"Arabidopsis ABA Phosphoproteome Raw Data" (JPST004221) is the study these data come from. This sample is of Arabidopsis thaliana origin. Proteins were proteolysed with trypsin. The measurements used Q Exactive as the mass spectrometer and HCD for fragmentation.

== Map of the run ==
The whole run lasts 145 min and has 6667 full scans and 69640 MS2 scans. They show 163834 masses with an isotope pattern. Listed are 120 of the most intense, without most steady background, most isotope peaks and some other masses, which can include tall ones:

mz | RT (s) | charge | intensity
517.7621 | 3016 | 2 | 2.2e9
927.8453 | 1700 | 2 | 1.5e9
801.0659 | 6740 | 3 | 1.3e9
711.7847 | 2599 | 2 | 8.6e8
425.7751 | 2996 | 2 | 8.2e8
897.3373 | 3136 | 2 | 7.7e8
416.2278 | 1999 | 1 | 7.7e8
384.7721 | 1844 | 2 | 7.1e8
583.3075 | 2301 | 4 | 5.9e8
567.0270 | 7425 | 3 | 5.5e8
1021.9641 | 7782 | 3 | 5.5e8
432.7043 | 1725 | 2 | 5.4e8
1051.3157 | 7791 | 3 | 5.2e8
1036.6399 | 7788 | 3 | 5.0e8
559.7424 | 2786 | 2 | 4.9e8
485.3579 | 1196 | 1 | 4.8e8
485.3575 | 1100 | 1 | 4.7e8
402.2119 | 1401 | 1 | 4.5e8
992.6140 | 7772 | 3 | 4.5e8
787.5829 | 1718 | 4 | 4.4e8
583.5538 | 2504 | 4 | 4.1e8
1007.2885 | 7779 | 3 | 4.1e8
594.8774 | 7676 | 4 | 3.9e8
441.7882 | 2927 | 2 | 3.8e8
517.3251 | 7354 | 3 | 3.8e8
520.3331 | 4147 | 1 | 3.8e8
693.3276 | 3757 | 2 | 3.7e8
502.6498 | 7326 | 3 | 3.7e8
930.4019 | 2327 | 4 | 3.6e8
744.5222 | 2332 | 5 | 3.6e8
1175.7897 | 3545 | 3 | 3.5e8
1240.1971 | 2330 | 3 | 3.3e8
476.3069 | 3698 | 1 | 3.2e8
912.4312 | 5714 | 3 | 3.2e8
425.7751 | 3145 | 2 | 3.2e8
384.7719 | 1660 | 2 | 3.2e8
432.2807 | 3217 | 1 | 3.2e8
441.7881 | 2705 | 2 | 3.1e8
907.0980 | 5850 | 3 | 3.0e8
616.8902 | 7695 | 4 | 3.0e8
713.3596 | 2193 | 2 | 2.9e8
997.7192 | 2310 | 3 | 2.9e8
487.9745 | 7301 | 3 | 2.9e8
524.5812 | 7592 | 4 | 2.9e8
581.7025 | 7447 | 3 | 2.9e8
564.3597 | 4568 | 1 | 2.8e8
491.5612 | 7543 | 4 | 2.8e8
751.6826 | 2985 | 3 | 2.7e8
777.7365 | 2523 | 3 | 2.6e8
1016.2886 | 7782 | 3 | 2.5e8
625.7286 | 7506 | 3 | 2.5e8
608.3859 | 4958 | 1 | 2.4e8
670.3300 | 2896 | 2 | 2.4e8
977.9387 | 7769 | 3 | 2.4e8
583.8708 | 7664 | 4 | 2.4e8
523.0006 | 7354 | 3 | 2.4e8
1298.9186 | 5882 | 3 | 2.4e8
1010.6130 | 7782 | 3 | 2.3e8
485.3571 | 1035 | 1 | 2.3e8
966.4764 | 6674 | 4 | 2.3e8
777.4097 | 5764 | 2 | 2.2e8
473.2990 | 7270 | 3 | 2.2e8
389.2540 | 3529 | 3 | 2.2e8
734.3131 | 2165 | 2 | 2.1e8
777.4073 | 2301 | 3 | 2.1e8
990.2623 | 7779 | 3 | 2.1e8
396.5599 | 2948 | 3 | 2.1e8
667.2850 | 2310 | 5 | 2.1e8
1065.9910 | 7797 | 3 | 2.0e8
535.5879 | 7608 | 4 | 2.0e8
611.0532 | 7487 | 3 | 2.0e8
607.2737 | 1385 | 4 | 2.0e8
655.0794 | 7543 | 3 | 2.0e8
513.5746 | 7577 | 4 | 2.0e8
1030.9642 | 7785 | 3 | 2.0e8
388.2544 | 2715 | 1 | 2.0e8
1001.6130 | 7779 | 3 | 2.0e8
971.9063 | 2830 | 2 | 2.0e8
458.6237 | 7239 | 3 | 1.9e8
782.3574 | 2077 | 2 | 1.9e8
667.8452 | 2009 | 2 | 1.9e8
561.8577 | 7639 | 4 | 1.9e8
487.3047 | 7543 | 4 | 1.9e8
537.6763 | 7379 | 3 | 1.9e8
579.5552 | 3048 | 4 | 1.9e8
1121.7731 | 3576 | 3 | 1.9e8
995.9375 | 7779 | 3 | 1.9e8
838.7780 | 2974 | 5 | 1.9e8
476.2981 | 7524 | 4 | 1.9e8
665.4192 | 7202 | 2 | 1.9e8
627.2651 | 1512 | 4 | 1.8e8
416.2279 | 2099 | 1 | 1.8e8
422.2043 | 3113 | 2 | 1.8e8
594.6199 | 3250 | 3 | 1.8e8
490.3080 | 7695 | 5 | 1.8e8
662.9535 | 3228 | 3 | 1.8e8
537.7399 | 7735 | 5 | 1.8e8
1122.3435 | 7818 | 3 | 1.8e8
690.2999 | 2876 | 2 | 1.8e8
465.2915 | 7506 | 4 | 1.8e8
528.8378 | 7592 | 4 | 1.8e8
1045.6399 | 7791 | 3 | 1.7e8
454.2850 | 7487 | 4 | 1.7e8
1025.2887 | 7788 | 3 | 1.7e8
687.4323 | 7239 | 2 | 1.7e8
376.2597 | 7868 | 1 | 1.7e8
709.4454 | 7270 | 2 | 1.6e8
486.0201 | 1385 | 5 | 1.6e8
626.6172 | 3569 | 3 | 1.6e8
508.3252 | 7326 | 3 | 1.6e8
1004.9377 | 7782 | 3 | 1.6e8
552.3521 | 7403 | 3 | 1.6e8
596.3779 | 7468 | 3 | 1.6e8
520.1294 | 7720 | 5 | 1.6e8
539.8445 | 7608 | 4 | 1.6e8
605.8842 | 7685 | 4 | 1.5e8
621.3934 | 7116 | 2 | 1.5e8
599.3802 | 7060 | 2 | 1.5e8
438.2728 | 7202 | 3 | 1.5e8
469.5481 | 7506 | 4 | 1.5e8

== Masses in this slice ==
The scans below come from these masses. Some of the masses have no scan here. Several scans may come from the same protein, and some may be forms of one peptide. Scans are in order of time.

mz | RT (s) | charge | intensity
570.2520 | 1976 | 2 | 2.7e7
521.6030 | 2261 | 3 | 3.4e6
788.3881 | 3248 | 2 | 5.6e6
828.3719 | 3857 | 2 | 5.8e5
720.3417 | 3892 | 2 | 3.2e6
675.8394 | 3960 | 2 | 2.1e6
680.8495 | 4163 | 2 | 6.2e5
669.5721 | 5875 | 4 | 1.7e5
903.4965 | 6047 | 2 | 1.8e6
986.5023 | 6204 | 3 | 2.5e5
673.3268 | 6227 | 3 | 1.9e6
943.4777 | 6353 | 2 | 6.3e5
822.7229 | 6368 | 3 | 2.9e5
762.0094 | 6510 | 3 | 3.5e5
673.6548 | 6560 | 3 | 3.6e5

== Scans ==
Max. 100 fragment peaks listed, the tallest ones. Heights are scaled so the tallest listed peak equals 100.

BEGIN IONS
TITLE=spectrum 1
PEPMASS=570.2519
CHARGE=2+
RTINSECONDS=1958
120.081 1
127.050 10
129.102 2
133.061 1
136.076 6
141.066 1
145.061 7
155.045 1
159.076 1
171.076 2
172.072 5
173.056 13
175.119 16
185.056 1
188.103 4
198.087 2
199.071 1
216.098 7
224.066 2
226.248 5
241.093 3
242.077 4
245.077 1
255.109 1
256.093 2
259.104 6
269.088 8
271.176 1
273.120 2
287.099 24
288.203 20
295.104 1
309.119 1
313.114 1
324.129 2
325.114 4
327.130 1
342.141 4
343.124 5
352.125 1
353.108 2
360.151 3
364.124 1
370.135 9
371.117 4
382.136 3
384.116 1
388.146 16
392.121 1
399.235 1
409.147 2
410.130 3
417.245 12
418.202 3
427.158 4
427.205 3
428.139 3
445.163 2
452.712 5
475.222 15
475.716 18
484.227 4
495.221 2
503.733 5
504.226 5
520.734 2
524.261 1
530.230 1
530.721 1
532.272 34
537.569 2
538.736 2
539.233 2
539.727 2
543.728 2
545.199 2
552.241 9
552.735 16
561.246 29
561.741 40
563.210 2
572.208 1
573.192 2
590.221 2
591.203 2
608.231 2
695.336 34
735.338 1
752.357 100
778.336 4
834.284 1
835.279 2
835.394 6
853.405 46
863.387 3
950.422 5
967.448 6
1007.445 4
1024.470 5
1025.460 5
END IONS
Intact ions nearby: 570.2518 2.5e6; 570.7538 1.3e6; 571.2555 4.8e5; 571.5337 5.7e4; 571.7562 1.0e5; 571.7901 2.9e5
Ions assigned: y1 +R 175.119; y2 +I 288.203; y3 +E 417.245; y4 +D 532.272; y5 +Y 695.336; y6 +G 752.357; y7 +T 853.405; y7^2 427.205; y8 +N 967.448; y8^2 484.227; y9 +G 1024.470; b2 +N[Deamidated]G 173.056; b3 +N 287.099; b4 +T 388.146; b5 +G 445.163; b6 +Y 608.231; y2-NH3 271.176; y3-H2O 399.235; y6-NH3 735.338; y7-H2O 835.394; y7-H2O^2 418.202; y8-NH3 950.422; y8-H2O^2 475.222; y8-NH3^2 475.716; y9-NH3 1007.445; y9-H2O^2 503.733; y9-NH3^2 504.226; b2-H2O 155.045; b3-H2O 269.088; b4-H2O 370.135; b4-NH3 371.117; b5-H2O 427.158; b5-NH3 428.139; b6-H2O 590.221; b6-NH3 591.203; b8-H2O 834.284; b8-NH3 835.279; a2 145.061; a3 259.104; a4 360.151; precursor-H2O^2 561.246; precursor-NH3^2 561.741; TG-H2O internal 141.066; TG internal 159.076; GN internal 172.072; NT-CO internal 188.103; NT-H2O internal 198.087; NT internal 216.098; DE internal 245.077; GNT-H2O internal 255.109; GNT internal 273.120; Y immonium 136.076
Hits:
- N[Deamidated]GNTGYDEIR (confident, 99%)
Protein: Transketolase-1, chloroplastic (TKL-1, Q8RWV0)

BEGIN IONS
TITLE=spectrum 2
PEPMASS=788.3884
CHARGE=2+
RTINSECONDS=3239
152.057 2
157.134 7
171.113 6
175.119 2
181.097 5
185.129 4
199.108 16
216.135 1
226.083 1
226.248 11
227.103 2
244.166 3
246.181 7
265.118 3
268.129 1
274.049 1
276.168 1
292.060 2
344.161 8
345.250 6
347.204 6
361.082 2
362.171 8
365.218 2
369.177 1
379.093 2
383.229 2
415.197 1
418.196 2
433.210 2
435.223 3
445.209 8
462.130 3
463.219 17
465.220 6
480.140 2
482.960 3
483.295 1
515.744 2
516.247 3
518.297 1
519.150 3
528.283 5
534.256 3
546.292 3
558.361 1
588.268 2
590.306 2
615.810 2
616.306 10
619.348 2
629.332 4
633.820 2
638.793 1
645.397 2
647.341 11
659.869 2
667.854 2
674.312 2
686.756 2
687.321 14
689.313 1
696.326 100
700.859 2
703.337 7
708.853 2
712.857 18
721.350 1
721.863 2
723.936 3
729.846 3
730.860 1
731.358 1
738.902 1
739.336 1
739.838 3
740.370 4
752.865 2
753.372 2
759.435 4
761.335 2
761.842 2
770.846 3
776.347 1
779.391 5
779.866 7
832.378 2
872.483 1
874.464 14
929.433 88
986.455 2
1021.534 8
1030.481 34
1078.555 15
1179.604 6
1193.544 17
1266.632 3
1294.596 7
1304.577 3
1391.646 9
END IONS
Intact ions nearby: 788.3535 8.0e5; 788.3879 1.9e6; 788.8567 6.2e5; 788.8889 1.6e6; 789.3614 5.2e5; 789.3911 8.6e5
Ions assigned: y1 +R 175.119; y2 +T 276.168; y3 +A 347.204; y6 +PGD 616.306; y7 +S 703.337; y8 +E 832.378; y9 +P 929.433; y9^2 465.220; y10 +T 1030.481; y10^2 515.744; y11 +Y 1193.544; y12 +T 1294.596; y13 +P 1391.646; y13^2 696.326; y14^2 +L 752.865; b2 +AL 185.129; b4 +PT 383.229; b5 +Y 546.292; b6 +T 647.341; y4-NH3 445.209; y11-H2O^2 588.268; y12-H2O^2 638.793; y13-H2O^2 687.321; b4-H2O 365.218; b5-H2O 528.283; b6-H2O 629.332; a2 157.134; a5 518.297; a6 619.348; PT-CO internal 171.113; PT-H2O internal 181.097; PT internal 199.108; PE internal 227.103; TY internal 265.118; PTY-H2O internal 344.161; PTY internal 362.171; PTYT internal 463.219; PTYTPE internal 689.313; y14^2 isotope 753.372
Hits:
- ALPTYTPESPGDATR (confident, 99%)
Protein: Transketolase-1, chloroplastic (TKL-1, Q8RWV0)

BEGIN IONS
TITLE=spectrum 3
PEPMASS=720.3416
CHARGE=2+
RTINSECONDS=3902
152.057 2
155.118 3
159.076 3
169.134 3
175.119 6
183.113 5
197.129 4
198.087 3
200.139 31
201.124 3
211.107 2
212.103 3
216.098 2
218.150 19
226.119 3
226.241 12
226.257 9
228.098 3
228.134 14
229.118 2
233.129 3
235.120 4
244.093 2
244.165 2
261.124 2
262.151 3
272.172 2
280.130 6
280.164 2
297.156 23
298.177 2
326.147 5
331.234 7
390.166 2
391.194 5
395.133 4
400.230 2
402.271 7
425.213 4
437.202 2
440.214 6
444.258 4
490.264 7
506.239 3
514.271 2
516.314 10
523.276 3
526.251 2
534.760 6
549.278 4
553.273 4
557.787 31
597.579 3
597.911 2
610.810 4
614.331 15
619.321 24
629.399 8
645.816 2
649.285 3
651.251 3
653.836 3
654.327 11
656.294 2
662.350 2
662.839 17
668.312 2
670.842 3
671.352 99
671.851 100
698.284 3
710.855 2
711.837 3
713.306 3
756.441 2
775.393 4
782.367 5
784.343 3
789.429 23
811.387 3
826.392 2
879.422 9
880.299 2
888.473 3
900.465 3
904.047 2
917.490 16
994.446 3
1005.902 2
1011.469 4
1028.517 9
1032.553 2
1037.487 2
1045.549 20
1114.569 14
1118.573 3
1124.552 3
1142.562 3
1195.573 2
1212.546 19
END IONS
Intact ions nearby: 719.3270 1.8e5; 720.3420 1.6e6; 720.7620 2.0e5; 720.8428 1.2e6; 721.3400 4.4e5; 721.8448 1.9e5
Ions assigned: y2 +AK 218.150; y3 +L 331.234; y4 +A 402.271; y5 +N 516.314; y6 +L 629.399; y7 +C[Carbamidomethyl] 789.429; y8 +Q 917.490; y9 +Q 1045.549; y9^2 523.276; y10 +S[Phospho] 1212.546; b2 +NL 228.134; b3 +S[Phospho] 395.133; b5 +QQ 651.251; y2-NH3 201.124; y8-NH3 900.465; y9-NH3 1028.517; y10-H3PO4 1114.569; y10-H3PO4^2 557.787; y11-H3PO4^2 614.331; b2-NH3 211.107; b3-H3PO4 297.156; b4-H3PO4 425.213; b5-H3PO4 553.273; b6-H3PO4 713.306; b7-H3PO4 826.392; b9-H3PO4 1011.469; b10-H3PO4 1124.552; a2 200.139; precursor-H3PO4^2 671.352; precursor-H3PO4^2 isotope 671.851
Hits:
- NLS[Phospho]QQC[Carbamidomethyl]LNALAK (confident, 99%)
Protein: Transketolase-1, chloroplastic (TKL-1, Q8RWV0) (or a close relative)

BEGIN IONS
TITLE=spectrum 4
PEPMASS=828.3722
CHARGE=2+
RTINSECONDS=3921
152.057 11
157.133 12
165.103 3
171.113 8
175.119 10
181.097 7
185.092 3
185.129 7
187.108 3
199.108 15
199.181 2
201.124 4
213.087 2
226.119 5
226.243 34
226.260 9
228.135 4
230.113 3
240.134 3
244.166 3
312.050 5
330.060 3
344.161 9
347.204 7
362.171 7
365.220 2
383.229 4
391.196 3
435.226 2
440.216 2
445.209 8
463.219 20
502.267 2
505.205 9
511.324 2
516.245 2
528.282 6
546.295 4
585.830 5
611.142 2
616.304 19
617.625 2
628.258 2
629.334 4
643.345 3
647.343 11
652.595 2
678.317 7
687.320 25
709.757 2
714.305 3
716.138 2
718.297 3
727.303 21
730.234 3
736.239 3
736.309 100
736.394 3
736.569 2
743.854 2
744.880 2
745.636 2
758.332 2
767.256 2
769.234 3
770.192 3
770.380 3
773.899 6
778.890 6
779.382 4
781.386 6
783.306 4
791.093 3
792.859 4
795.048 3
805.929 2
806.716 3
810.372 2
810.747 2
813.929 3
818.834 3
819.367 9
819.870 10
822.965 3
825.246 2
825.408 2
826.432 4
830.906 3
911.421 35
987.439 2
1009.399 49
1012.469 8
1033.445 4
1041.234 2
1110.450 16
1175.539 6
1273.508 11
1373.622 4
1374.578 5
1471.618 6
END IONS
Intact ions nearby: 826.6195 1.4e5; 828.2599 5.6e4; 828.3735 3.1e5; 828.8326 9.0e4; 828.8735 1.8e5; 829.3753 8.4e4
Compared with scan 2, the neutral mass is about 79.97 Da heavier. The peaks in common include that scan's b2, b4, b5, b6, y1, y3 and y6. Shifted by that mass, divided by the ion's charge: that scan's y7 to 783.306, y9 to 1009.399, y9^2 to 505.205, y10 to 1110.450, y11 to 1273.508.
Ions assigned: y1 +R 175.119; y3 +AT 347.204; y6 +PGD 616.304; y7 +S[Phospho] 783.306; y9 +PE 1009.399; y9^2 505.205; y10 +T 1110.450; y11 +Y 1273.508; y13 +PT 1471.618; y13^2 736.309; y14^2 +L 792.859; b2 +AL 185.129; b4 +PT 383.229; b5 +Y 546.295; b6 +T 647.343; y4-NH3 445.209; y9-H3PO4 911.421; y10-H3PO4 1012.469; y11-H3PO4 1175.539; y11-H2O^2 628.258; y13-H3PO4 1373.622; y13-H3PO4^2 687.320; y13-H2O^2 727.303; b4-H2O 365.220; b5-H2O 528.282; b6-H2O 629.334; a2 157.133; precursor-H3PO4^2 779.382; precursor-H2O^2 819.367; PT-CO internal 171.113; PT-H2O internal 181.097; PT internal 199.108; PTY-H2O internal 344.161; PTY internal 362.171; PTYT internal 463.219; precursor-H2O^2 isotope 819.870
Hits:
- ALPTYTPES[Phospho]PGDATR (confident, 99%)
Protein: Transketolase-1, chloroplastic (TKL-1, Q8RWV0)

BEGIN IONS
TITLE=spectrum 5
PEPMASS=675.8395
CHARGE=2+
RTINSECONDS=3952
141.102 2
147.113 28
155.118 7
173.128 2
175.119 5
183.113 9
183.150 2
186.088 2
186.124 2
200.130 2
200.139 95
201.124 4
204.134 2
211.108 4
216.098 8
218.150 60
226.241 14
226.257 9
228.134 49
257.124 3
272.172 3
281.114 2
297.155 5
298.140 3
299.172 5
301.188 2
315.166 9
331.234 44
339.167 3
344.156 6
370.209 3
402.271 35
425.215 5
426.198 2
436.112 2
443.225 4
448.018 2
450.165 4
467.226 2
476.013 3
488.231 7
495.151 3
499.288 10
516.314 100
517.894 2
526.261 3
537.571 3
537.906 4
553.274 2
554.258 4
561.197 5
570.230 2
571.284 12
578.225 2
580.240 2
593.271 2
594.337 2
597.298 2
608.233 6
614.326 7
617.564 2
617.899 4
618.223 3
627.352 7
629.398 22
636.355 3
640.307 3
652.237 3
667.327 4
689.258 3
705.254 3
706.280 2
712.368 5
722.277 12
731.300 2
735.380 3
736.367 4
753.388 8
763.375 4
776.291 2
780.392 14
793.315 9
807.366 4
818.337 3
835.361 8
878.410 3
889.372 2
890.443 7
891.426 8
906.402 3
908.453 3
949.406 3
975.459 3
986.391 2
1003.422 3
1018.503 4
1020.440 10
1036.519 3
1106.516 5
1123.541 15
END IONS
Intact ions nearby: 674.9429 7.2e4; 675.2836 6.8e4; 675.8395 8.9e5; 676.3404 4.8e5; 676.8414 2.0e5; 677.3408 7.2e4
Relative to scan 3, the neutral mass is about 89.00 Da lighter. Shared peaks include that scan's b2, y2, y3, y4, y5 and y6. Shifted by that mass: scan 3's y10 to 1123.541.
Ions assigned: y1 +K 147.113; y2 +A 218.150; y3 +L 331.234; y4 +A 402.271; y5 +N 516.314; y6 +L 629.398; y7 +C[Trioxidation] 780.392; y8 +Q 908.453; y9 +Q 1036.519; y10 +S 1123.541; b2 +NL 228.134; b3 +S 315.166; b4 +Q 443.225; b5 +Q 571.284; b6 +C[Trioxidation] 722.277; b7 +L 835.361; b8 +N 949.406; b9 +A 1020.440; y2-NH3 201.124; y5-NH3 499.288; y8-NH3 891.426; y10-NH3 1106.516; b2-NH3 211.108; b3-H2O 297.155; b3-NH3 298.140; b4-H2O 425.215; b4-NH3 426.198; b5-H2O 553.274; b5-NH3 554.258; b6-NH3 705.254; b7-NH3 818.337; b9-NH3 1003.422; a2 200.139; a7 807.366; precursor-NH3^2 667.327; NA internal 186.088; SQ internal 216.098; QQ internal 257.124; LNA internal 299.172; SQQ internal 344.156; NALA internal 370.209; C[Trioxidation]LNA internal 450.165; SQQC[Trioxidation] internal 495.151
Hits:
- NLSQQC[Trioxidation]LNALAK (probable, 90%)
Protein: Transketolase-1, chloroplastic (TKL-1, Q8RWV0) (or a close relative)

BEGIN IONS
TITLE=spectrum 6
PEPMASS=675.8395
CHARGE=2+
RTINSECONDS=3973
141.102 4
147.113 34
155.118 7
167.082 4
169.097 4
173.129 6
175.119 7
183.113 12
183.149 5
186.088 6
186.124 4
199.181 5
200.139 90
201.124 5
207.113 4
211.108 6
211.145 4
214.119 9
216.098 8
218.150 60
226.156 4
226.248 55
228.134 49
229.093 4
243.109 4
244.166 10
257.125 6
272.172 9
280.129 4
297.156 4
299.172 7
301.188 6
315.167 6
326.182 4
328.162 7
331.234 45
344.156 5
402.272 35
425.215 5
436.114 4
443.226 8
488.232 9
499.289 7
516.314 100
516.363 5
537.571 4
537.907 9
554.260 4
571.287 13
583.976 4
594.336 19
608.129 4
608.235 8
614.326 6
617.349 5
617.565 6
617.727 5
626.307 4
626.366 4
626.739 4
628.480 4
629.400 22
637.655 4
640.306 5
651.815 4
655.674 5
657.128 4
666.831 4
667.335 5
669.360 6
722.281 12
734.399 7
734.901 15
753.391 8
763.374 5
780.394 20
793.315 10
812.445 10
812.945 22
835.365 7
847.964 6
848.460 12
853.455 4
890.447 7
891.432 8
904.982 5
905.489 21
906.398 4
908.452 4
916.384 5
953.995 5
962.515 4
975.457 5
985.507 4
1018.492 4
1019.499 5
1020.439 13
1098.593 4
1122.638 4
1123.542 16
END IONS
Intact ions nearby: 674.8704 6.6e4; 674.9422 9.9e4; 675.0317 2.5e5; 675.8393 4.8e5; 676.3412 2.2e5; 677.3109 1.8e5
Same precursor as scan 5 and at about the same time. Shared peaks include scan 5's y2, y3, y4, y5, y6, y7, y8 and y10.
Ions assigned: y1 +K 147.113; y2 +A 218.150; y3 +L 331.234; y4 +A 402.272; y5 +N 516.314; y6 +L 629.400; y7 +C[Trioxidation] 780.394; y8 +Q 908.452; y10 +SQ 1123.542; b2 +NL 228.134; b3 +S 315.167; b4 +Q 443.226; b5 +Q 571.287; b6 +C[Trioxidation] 722.281; b7 +L 835.365; b9 +NA 1020.439; y2-NH3 201.124; y5-NH3 499.289; y8-NH3 891.432; b2-NH3 211.108; b3-H2O 297.156; b4-H2O 425.215; b5-NH3 554.260; a2 200.139; precursor-H2O^2 666.831; NA internal 186.088; SQ internal 216.098; QQ internal 257.125; LNA internal 299.172; SQQ internal 344.156; precursor-H2O^2 isotope 667.335
Hits:
- NLSQQC[Trioxidation]LNALAK (probable, 90%)
Protein: Transketolase-1, chloroplastic (TKL-1, Q8RWV0) (or a close relative)

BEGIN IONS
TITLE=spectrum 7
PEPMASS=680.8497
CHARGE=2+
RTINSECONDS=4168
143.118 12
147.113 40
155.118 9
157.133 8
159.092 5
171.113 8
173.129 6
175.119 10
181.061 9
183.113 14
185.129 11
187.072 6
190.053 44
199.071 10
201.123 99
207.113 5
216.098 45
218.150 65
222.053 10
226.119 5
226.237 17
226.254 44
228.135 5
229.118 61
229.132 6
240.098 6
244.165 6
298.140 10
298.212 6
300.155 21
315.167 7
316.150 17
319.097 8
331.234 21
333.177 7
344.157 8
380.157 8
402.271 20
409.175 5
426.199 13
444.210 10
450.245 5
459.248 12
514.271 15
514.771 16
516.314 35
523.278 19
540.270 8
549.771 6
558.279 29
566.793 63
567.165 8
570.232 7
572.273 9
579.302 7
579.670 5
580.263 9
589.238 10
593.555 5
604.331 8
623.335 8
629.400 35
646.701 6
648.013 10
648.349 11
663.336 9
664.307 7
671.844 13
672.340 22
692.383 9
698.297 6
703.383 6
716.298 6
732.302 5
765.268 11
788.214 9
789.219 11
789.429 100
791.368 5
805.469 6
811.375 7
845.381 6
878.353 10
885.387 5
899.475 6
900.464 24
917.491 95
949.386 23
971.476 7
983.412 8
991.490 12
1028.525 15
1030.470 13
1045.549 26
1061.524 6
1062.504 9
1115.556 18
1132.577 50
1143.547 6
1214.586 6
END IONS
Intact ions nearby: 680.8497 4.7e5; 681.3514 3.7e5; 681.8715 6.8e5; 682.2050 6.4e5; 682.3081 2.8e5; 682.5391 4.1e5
Relative to scan 5, this peptide measures about 10.02 Da heavier. Shared peaks include that scan's y1, y2, y3, y4, y5 and y6. Moved by the same mass: scan 5's b6 to 732.302, b7 to 845.381, b9 to 1030.470.
Ions assigned: y1 +K 147.113; y2 +A 218.150; y3 +L 331.234; y4 +A 402.271; y5 +N 516.314; y6 +L 629.400; y7 +C[Carbamidomethyl] 789.429; y8 +Q 917.491; y8^2 459.248; y9 +Q 1045.549; y9^2 523.278; y10 +S 1132.577; y10^2 566.793; y11^2 +L 623.335; b2 +N[Deamidated]L 229.118; b3 +S 316.150; b4 +Q 444.210; b5 +Q 572.273; b6 +C[Carbamidomethyl] 732.302; b7 +L 845.381; b9 +NA 1030.470; b10 +L 1143.547; b11 +A 1214.586; y8-NH3 900.464; y9-NH3 1028.525; y10-NH3 1115.556; y10-NH3^2 558.279; b3-H2O 298.140; b4-H2O 426.199; a2 201.123; precursor-H2O^2 671.844; precursor-NH3^2 672.340; AL-CO internal 157.133; AL internal 185.129; SQ internal 216.098; LN internal 228.135; SQQ internal 344.157
Hits:
- N[Deamidated]LSQQC[Carbamidomethyl]LNALAK (confident, 99%)
Protein: Transketolase-1, chloroplastic (TKL-1, Q8RWV0) (or a close relative)

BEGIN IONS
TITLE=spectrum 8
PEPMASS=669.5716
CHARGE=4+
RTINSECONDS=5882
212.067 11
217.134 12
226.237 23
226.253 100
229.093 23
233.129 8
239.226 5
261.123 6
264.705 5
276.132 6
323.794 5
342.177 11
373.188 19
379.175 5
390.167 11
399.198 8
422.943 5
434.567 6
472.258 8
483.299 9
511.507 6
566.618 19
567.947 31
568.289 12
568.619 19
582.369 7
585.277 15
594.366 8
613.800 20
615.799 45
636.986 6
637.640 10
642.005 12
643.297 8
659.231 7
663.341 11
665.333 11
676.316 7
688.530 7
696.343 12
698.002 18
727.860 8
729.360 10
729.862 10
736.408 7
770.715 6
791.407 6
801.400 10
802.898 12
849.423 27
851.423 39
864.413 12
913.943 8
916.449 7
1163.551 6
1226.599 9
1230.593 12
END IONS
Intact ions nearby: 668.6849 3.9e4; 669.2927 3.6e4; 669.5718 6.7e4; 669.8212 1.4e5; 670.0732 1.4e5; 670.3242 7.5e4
Ions assigned: y5 676.316; y10 1230.593; y10^2 615.799; y11^2 +V 665.333; y12^2 +Q 729.360; y13^2 +F 802.898; y14^2 +P 851.423; y14^3 567.947; b2 +NN 229.093; b3 +L 342.177; b4 +G 399.198; b5 +W 585.277; b2-NH3 212.067; PFQ internal 373.188; PYE internal 390.167; PFQV internal 472.258; y12^2 isotope 729.862
Hits:
- NNLGWPYEPFQVPDDVKSHW[Trp->Kynurenin]SR (unlikely, 35%)
Protein: Transketolase-1, chloroplastic (TKL-1, Q8RWV0), if the peptide is right

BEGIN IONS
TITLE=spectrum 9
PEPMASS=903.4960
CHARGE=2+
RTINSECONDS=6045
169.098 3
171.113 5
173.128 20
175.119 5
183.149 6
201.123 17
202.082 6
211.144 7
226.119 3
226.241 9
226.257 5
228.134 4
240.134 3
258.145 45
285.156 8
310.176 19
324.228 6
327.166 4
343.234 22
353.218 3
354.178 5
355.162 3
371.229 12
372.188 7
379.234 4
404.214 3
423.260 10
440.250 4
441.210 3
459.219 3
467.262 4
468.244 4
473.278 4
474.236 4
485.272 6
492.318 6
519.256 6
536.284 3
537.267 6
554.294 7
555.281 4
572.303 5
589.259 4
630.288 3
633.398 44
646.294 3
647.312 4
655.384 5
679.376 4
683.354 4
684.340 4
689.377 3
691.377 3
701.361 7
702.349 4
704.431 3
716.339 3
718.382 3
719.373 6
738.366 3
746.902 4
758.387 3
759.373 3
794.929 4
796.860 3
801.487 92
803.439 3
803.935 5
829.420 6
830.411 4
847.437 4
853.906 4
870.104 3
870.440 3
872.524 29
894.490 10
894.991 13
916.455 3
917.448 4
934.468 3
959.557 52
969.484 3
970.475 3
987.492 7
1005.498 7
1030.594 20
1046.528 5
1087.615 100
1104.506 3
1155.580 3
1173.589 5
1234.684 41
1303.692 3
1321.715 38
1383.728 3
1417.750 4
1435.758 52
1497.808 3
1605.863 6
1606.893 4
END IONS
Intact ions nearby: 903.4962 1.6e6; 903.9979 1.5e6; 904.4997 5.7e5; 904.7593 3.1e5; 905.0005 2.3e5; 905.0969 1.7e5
Ions assigned: y2 +YK 310.176; y3 +L 423.260; y5 +PL 633.398; y6 +A 704.431; y7 +P 801.487; y8 +A 872.524; y9 +S 959.557; y10 +A 1030.594; y11 +G 1087.615; y12 +F 1234.684; y13 +S 1321.715; y14 +N 1435.758; y14^2 718.382; y16 +GI 1605.863; y16^2 803.439; b2 +SI 201.123; b3 +G 258.145; b4 +I 371.229; b5 +N 485.272; b6 +S 572.303; b7 +F 719.373; b9 +GA 847.437; b10 +S 934.468; b11 +A 1005.498; b13 +PA 1173.589; b15 +PL 1383.728; y14-H2O 1417.750; y16-NH3^2 794.929; b3-H2O 240.134; b4-H2O 353.218; b5-H2O 467.262; b5-NH3 468.244; b6-H2O 554.294; b6-NH3 555.281; b7-H2O 701.361; b7-NH3 702.349; b8-H2O 758.387; b8-NH3 759.373; b9-H2O 829.420; b9-NH3 830.411; b10-H2O 916.455; b11-H2O 987.492; b13-H2O 1155.580; a2 173.128; a4 343.234; a7 691.377; precursor-H2O^2 894.490; AP internal 169.098; IG internal 171.113; PL-CO internal 183.149; NS internal 202.082; PL internal 211.144; IN internal 228.134; GIN internal 285.156; PLL internal 324.228; ASAP internal 327.166; GINS internal 372.188; PAPL internal 379.234; PAPLL internal 492.318; PAPLLY internal 655.384; y16^2 isotope 803.935; precursor-H2O^2 isotope 894.991
Hits:
- SIGINSFGASAPAPLLYK (confident, 99%)
Protein: Transketolase-1, chloroplastic (TKL-1, Q8RWV0)

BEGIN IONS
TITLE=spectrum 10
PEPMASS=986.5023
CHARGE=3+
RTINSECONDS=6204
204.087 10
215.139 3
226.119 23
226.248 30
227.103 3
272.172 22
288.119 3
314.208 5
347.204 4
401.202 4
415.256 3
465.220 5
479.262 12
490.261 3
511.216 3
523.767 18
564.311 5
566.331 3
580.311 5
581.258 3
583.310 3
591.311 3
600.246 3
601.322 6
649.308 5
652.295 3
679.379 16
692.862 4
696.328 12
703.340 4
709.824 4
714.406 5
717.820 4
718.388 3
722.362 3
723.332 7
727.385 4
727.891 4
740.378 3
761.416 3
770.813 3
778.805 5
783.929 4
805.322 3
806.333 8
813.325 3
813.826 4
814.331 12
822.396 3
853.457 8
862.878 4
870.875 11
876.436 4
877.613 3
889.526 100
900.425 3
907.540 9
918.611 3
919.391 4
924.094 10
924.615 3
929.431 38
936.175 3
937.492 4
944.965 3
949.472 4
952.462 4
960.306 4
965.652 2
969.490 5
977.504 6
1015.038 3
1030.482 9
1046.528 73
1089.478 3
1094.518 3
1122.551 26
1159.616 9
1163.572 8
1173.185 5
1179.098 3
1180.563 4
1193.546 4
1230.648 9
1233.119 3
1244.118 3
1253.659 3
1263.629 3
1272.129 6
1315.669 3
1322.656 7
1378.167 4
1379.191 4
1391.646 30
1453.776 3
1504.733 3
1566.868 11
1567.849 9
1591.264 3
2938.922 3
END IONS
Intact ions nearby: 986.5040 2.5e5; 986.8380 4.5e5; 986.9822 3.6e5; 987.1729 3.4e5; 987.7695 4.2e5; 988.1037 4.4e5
Against scan 2, this peptide measures about 1381.72 Da heavier. Recurring here: scan 2's y3, y7, y9, y9^2, y10, y11, y13 and y13^2. Moved by the same mass: that scan's b2 to 1566.868 (b15 here).
Ions assigned: y3 +ATR 347.204; y7 703.340; y9 +PE 929.431; y9^2 465.220; y10 +T 1030.482; y11 +Y 1193.546; y13 +PT 1391.646; y13^2 696.328; y14 +L 1504.733; y21^2 1122.551; y22^2 +L 1179.098; y24^2 +GE 1272.129; y25^2 +T 1322.656; y26^2 +I 1379.191; b3 +SII 314.208; b4 +T 415.256; b6 +GE 601.322; b7 +L 714.406; b14 1453.776; b14^2 727.385; b15 +L 1566.868; b15^2 783.929; b19^2 1015.038; b6-H2O 583.310; b14-H2O^2 718.388; PAG internal 226.119; TGE internal 288.119; ITGE internal 401.202; b14^2 isotope 727.891
Hits:
- SIITGELPAGWEKALPTYTPESPGDATR (probable, 90%)
Protein: Transketolase-1, chloroplastic (TKL-1, Q8RWV0)

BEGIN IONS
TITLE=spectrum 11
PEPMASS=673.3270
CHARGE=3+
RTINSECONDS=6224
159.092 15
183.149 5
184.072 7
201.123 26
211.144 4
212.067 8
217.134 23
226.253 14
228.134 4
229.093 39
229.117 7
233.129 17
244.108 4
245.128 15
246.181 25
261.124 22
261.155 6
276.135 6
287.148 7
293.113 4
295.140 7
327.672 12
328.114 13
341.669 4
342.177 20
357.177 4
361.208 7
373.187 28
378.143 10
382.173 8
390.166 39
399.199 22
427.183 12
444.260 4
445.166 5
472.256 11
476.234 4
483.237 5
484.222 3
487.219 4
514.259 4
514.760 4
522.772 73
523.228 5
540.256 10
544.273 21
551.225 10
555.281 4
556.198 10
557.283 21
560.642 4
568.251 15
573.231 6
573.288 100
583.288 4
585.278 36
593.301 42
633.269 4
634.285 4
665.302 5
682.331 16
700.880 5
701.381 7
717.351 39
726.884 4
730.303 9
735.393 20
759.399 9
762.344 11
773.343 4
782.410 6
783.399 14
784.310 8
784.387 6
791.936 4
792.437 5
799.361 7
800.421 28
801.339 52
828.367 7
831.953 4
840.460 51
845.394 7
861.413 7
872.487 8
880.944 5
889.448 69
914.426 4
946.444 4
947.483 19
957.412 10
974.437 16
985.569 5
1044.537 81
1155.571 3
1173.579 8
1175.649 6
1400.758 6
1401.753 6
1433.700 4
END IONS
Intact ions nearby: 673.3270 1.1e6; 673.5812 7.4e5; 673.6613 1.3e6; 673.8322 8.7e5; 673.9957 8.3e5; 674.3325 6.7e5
Ions assigned: y2 +VK 246.181; y3 +D 361.208; y4 +D 476.234; y5 +P 573.288; y5^2 287.148; y7 +QV 800.421; y8 +F 947.483; y9 +P 1044.537; y9^2 522.772; y10 +E 1173.579; y12 +PY 1433.700; y12^2 717.351; b2 +NN 229.093; b3 +L 342.177; b4 +G 399.199; b5 +W 585.278; b6 +P 682.331; b7 +Y 845.394; b8 +E 974.437; y5-H2O 555.281; y7-H2O 782.410; y9-NH3^2 514.259; y10-H2O 1155.571; b2-NH3 212.067; b4-NH3 382.173; b5-NH3 568.251; b6-NH3 665.302; b7-NH3 828.367; b8-NH3 957.412; a5 557.283; a8 946.444; PF-CO internal 217.134; NL internal 228.134; PY-CO internal 233.129; GW internal 244.108; PF internal 245.128; PY internal 261.124; FQ internal 276.135; YE internal 293.113; PDD internal 328.114; PFQ internal 373.187; PYE internal 390.166; VPDD internal 427.183; PFQV internal 472.256; PYEP internal 487.219; PYEPF internal 634.285; PYEPFQ internal 762.344; W immonium 159.092; y9-NH3^2 isotope 514.760
Hits:
- NNLGWPYEPFQVPDDVK (confident, 99%)
Protein: Transketolase-1, chloroplastic (TKL-1, Q8RWV0)

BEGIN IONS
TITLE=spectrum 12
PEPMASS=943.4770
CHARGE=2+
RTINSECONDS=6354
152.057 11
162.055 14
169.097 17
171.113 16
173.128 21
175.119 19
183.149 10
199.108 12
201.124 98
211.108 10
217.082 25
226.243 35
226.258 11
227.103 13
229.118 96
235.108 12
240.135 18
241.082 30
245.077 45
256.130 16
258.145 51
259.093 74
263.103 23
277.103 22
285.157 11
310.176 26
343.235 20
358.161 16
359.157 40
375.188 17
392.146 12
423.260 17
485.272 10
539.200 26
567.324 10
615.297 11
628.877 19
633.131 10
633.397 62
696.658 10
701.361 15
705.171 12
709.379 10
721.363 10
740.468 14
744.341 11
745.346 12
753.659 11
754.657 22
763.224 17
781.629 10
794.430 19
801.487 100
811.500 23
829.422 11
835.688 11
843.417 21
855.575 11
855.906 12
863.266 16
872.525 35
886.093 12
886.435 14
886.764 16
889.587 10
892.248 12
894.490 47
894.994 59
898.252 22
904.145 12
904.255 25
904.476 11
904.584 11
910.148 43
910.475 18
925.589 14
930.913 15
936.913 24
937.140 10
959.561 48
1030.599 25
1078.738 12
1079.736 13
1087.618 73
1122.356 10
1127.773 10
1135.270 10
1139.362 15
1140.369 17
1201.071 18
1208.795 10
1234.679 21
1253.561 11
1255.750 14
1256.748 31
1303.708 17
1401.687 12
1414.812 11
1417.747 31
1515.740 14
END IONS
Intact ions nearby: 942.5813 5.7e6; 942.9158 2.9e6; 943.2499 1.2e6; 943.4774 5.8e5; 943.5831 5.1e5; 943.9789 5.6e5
Compared with scan 9, the neutral mass is about 79.96 Da heavier. Shared peaks include that scan's y3, y5, y7, y8, y9, y10, y11 and y12. Shifted by that mass, divided by the ion's charge: scan 9's b13 to 1253.561, y13 to 1401.687, y14 to 1515.740, y16^2 to 843.417.
Ions assigned: y2 +YK 310.176; y3 +L 423.260; y5 +PL 633.397; y7 +PA 801.487; y8 +A 872.525; y9 +S 959.561; y10 +A 1030.599; y11 +G 1087.618; y12 +F 1234.679; y13 +S[Phospho] 1401.687; y14 +N 1515.740; y16^2 +GI 843.417; b2 +SI 201.124; b3 +G 258.145; b5 +IN 485.272; b13 1253.561; y13-H3PO4 1303.708; y14-H3PO4 1417.747; y14-H3PO4^2 709.379; y16-H3PO4^2 794.430; b3-H2O 240.135; b7-H3PO4 701.361; b9-H3PO4 829.422; a2 173.128; precursor-H3PO4^2 894.490; SAP internal 256.130; GIN internal 285.157; precursor-H3PO4^2 isotope 894.994
Hits:
- SIGINS[Phospho]FGASAPAPLLYK (confident, 99%)
Protein: Transketolase-1, chloroplastic (TKL-1, Q8RWV0)

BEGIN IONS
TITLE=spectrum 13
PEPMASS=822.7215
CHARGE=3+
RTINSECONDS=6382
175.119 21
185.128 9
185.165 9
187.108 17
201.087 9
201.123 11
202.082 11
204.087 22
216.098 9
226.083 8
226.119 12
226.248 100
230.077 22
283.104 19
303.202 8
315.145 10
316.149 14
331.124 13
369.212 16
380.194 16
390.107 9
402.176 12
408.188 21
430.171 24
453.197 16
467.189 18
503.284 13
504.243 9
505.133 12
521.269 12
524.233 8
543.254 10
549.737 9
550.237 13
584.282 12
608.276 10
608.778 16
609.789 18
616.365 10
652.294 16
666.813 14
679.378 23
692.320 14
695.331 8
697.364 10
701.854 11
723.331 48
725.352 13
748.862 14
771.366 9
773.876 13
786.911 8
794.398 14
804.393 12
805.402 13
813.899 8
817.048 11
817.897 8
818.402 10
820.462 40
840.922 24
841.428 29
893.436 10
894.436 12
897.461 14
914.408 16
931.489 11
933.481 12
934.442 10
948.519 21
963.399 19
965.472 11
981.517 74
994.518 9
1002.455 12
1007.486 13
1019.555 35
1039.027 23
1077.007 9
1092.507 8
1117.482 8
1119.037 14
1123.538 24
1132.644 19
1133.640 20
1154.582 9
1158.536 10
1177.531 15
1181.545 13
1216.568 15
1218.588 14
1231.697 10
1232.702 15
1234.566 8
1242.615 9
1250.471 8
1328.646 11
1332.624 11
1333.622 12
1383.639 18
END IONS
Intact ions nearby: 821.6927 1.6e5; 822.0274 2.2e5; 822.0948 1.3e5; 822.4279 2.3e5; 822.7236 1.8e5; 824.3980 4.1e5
Ions assigned: y1 +R 175.119; y6 692.320; y12 1383.639; y13^2 +L 748.862; y14^2 +L 805.402; y15^2 +A 840.922; y16^2 +L 897.461; y18^2 +PA 981.517; y19^2 +D 1039.027; y20^2 +C[Carbamidomethyl] 1119.037; b2 +ND 230.077; b3 +C[Carbamidomethyl] 390.107; b4 +D 505.133; a2 202.082; precursor-NH3^3 817.048; y15^2 isotope 841.428
Hits:
- NDC[Carbamidomethyl]DPALALLGDYIDKEDSSVR (probable, 90%)
Protein: 26S proteasome non-ATPase regulatory subunit 2 homolog A (RPN1A, Q9SIV2)

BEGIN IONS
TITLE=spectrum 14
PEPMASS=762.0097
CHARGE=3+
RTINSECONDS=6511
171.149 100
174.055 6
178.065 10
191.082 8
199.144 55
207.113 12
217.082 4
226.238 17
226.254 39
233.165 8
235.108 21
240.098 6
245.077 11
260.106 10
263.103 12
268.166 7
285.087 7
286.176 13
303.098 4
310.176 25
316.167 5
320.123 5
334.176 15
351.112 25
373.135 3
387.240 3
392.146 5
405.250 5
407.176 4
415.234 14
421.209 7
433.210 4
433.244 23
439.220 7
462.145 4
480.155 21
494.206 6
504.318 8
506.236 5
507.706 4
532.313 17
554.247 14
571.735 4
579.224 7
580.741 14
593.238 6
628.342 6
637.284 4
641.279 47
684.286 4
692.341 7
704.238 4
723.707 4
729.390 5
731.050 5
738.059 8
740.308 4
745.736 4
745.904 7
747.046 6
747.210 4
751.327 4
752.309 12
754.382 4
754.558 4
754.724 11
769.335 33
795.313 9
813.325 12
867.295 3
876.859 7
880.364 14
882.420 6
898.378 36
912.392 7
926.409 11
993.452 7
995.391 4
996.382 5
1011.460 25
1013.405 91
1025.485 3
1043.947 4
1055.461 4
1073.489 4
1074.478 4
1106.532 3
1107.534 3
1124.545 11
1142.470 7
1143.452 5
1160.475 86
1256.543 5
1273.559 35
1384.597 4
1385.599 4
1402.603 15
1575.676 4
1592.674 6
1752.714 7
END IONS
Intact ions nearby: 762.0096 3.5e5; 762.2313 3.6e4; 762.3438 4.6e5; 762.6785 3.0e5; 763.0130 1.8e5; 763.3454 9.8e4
Ions assigned: y2 +YK 310.176; y3 +E 439.220; y4 +D 554.247; y5 +S 641.279; y6 +Q 769.335; y7 +E 898.378; y8 +D 1013.405; y9 +F 1160.475; y9^2 580.741; y10 +L 1273.559; y10^2 637.284; y11 +E 1402.603; y12 +W[Trp->Kynurenin] 1592.674; y13 +C[Carbamidomethyl] 1752.714; y13^2 876.859; b2 +VV 199.144; b3 +S 286.176; b4 +F 433.244; b5 +V 532.313; b6 +C[Carbamidomethyl] 692.341; b7 +W[Trp->Kynurenin] 882.420; b8 +E 1011.460; b9 +L 1124.545; y3-H2O 421.209; y6-H2O 751.327; y6-NH3 752.309; y7-H2O 880.364; y8-H2O 995.391; y8-NH3 996.382; y9-H2O 1142.470; y9-NH3 1143.452; y9-H2O^2 571.735; y10-NH3 1256.543; y11-H2O 1384.597; b3-H2O 268.166; b4-H2O 415.234; b8-H2O 993.452; b9-H2O 1106.532; a2 171.149; a4 405.250; a5 504.318; SF-CO internal 207.113; DE-CO internal 217.082; SF internal 235.108; DE internal 245.077; VC[Carbamidomethyl] internal 260.106; FD internal 263.103; VSF-H2O internal 316.167; W[Trp->Kynurenin]E internal 320.123; VSF internal 334.176; C[Carbamidomethyl]W[Trp->Kynurenin] internal 351.112; DEQ internal 373.135; FDE internal 392.146; FVC[Carbamidomethyl] internal 407.176; W[Trp->Kynurenin]EL internal 433.210; C[Carbamidomethyl]W[Trp->Kynurenin]E-H2O internal 462.145; C[Carbamidomethyl]W[Trp->Kynurenin]E internal 480.155; SFVC[Carbamidomethyl] internal 494.206; VC[Carbamidomethyl]W[Trp->Kynurenin]E internal 579.224; C[Carbamidomethyl]W[Trp->Kynurenin]EL internal 593.238; b9-H2O isotope 1107.534; y11-H2O isotope 1385.599
Hits:
- VVSFVC[Carbamidomethyl]W[Trp->Kynurenin]ELFDEQSDEYK (probable, 90%)
Protein: Transketolase-1, chloroplastic (TKL-1, Q8RWV0)

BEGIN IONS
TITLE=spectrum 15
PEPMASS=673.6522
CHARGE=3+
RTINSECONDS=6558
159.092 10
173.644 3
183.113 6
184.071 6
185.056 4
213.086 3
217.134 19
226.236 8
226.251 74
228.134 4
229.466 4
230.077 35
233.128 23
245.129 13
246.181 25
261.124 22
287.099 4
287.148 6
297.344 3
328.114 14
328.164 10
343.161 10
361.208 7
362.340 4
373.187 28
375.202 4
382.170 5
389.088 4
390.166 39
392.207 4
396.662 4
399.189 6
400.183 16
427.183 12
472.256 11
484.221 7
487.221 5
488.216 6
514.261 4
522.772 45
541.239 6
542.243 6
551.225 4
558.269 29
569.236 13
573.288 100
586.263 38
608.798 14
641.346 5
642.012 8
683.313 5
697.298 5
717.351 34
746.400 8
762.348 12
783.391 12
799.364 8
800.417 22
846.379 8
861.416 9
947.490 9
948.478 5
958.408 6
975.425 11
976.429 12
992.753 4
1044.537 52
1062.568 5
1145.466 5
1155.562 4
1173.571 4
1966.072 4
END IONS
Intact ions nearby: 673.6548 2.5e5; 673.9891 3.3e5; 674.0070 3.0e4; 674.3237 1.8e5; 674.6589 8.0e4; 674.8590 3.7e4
Relative to scan 11, this peptide measures about 0.98 Da heavier. The peaks in common include scan 11's y5, y5^2, y7, y8, y9, y9^2, y10 and y12^2. Moved by the same mass: scan 11's b3 to 343.161, b4 to 400.183, b5 to 586.263, b6 to 683.313, b7 to 846.379.
Ions assigned: y2 +VK 246.181; y3 +D 361.208; y5 +PD 573.288; y5^2 287.148; y7 +QV 800.417; y8 +F 947.490; y9 +P 1044.537; y9^2 522.772; y10 +E 1173.571; y12^2 +PY 717.351; b2 +NN[Deamidated] 230.077; b3 +L 343.161; b4 +G 400.183; b5 +W 586.263; b6 +P 683.313; b7 +Y 846.379; b8 +E 975.425; y7-NH3 783.391; y9-NH3^2 514.261; y10-H2O 1155.562; b4-H2O 382.170; b5-NH3 569.236; a5 558.269; PD internal 213.086; PF-CO internal 217.134; QV internal 228.134; PY-CO internal 233.128; PF internal 245.129; PY internal 261.124; PDD internal 328.114; PFQ internal 373.187; FQV internal 375.202; PYE internal 390.166; VPDD internal 427.183; PFQV internal 472.256; PYEP internal 487.221; PYEPFQ internal 762.348; W immonium 159.092; b8 isotope 976.429
Hits:
- NN[Deamidated]LGWPYEPFQVPDDVK (likely, 65%)
- N[Deamidated]NLGWPYEPFQVPDDVK (unlikely, 30%)
Protein: Transketolase-1, chloroplastic (TKL-1, Q8RWV0)

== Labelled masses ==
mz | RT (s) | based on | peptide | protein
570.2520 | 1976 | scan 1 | N[Deamidated]GNTGYDEIR | TKL-1
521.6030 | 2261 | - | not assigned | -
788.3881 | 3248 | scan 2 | ALPTYTPESPGDATR | TKL-1
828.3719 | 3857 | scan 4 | ALPTYTPES[Phospho]PGDATR | TKL-1
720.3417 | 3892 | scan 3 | NLS[Phospho]QQC[Carbamidomethyl]LNALAK | TKL-1 (or a close relative)
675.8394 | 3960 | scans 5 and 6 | NLSQQC[Trioxidation]LNALAK | TKL-1 (or a close relative)
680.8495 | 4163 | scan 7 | N[Deamidated]LSQQC[Carbamidomethyl]LNALAK | TKL-1 (or a close relative)
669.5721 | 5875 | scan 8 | NNLGWPYEPFQVPDDVKSHW[Trp->Kynurenin]SR (only a guess) | TKL-1, if the peptide is right
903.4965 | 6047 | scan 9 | SIGINSFGASAPAPLLYK | TKL-1
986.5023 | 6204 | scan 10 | SIITGELPAGWEKALPTYTPESPGDATR | TKL-1
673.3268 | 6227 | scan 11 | NNLGWPYEPFQVPDDVK | TKL-1
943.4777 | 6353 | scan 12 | SIGINS[Phospho]FGASAPAPLLYK | TKL-1
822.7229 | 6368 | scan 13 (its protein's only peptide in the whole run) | NDC[Carbamidomethyl]DPALALLGDYIDKEDSSVR | RPN1A (rests on one peptide)
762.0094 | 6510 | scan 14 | VVSFVC[Carbamidomethyl]W[Trp->Kynurenin]ELFDEQSDEYK | TKL-1
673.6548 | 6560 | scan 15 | NN[Deamidated]LGWPYEPFQVPDDVK (site uncertain) | TKL-1

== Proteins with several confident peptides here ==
- Scans 1, 2, 3, 4, 5, 6, 7, 9, 10, 11, 12, 14 and 15: 7 peptides of Transketolase-1, chloroplastic (TKL-1, Q8RWV0). These scans cover residues 295-304, 354-370, 407-446, 658-675 and 707-724 of its 741 residues. 1 of the peptides could also come from a close relative. Scan 8 may belong here too.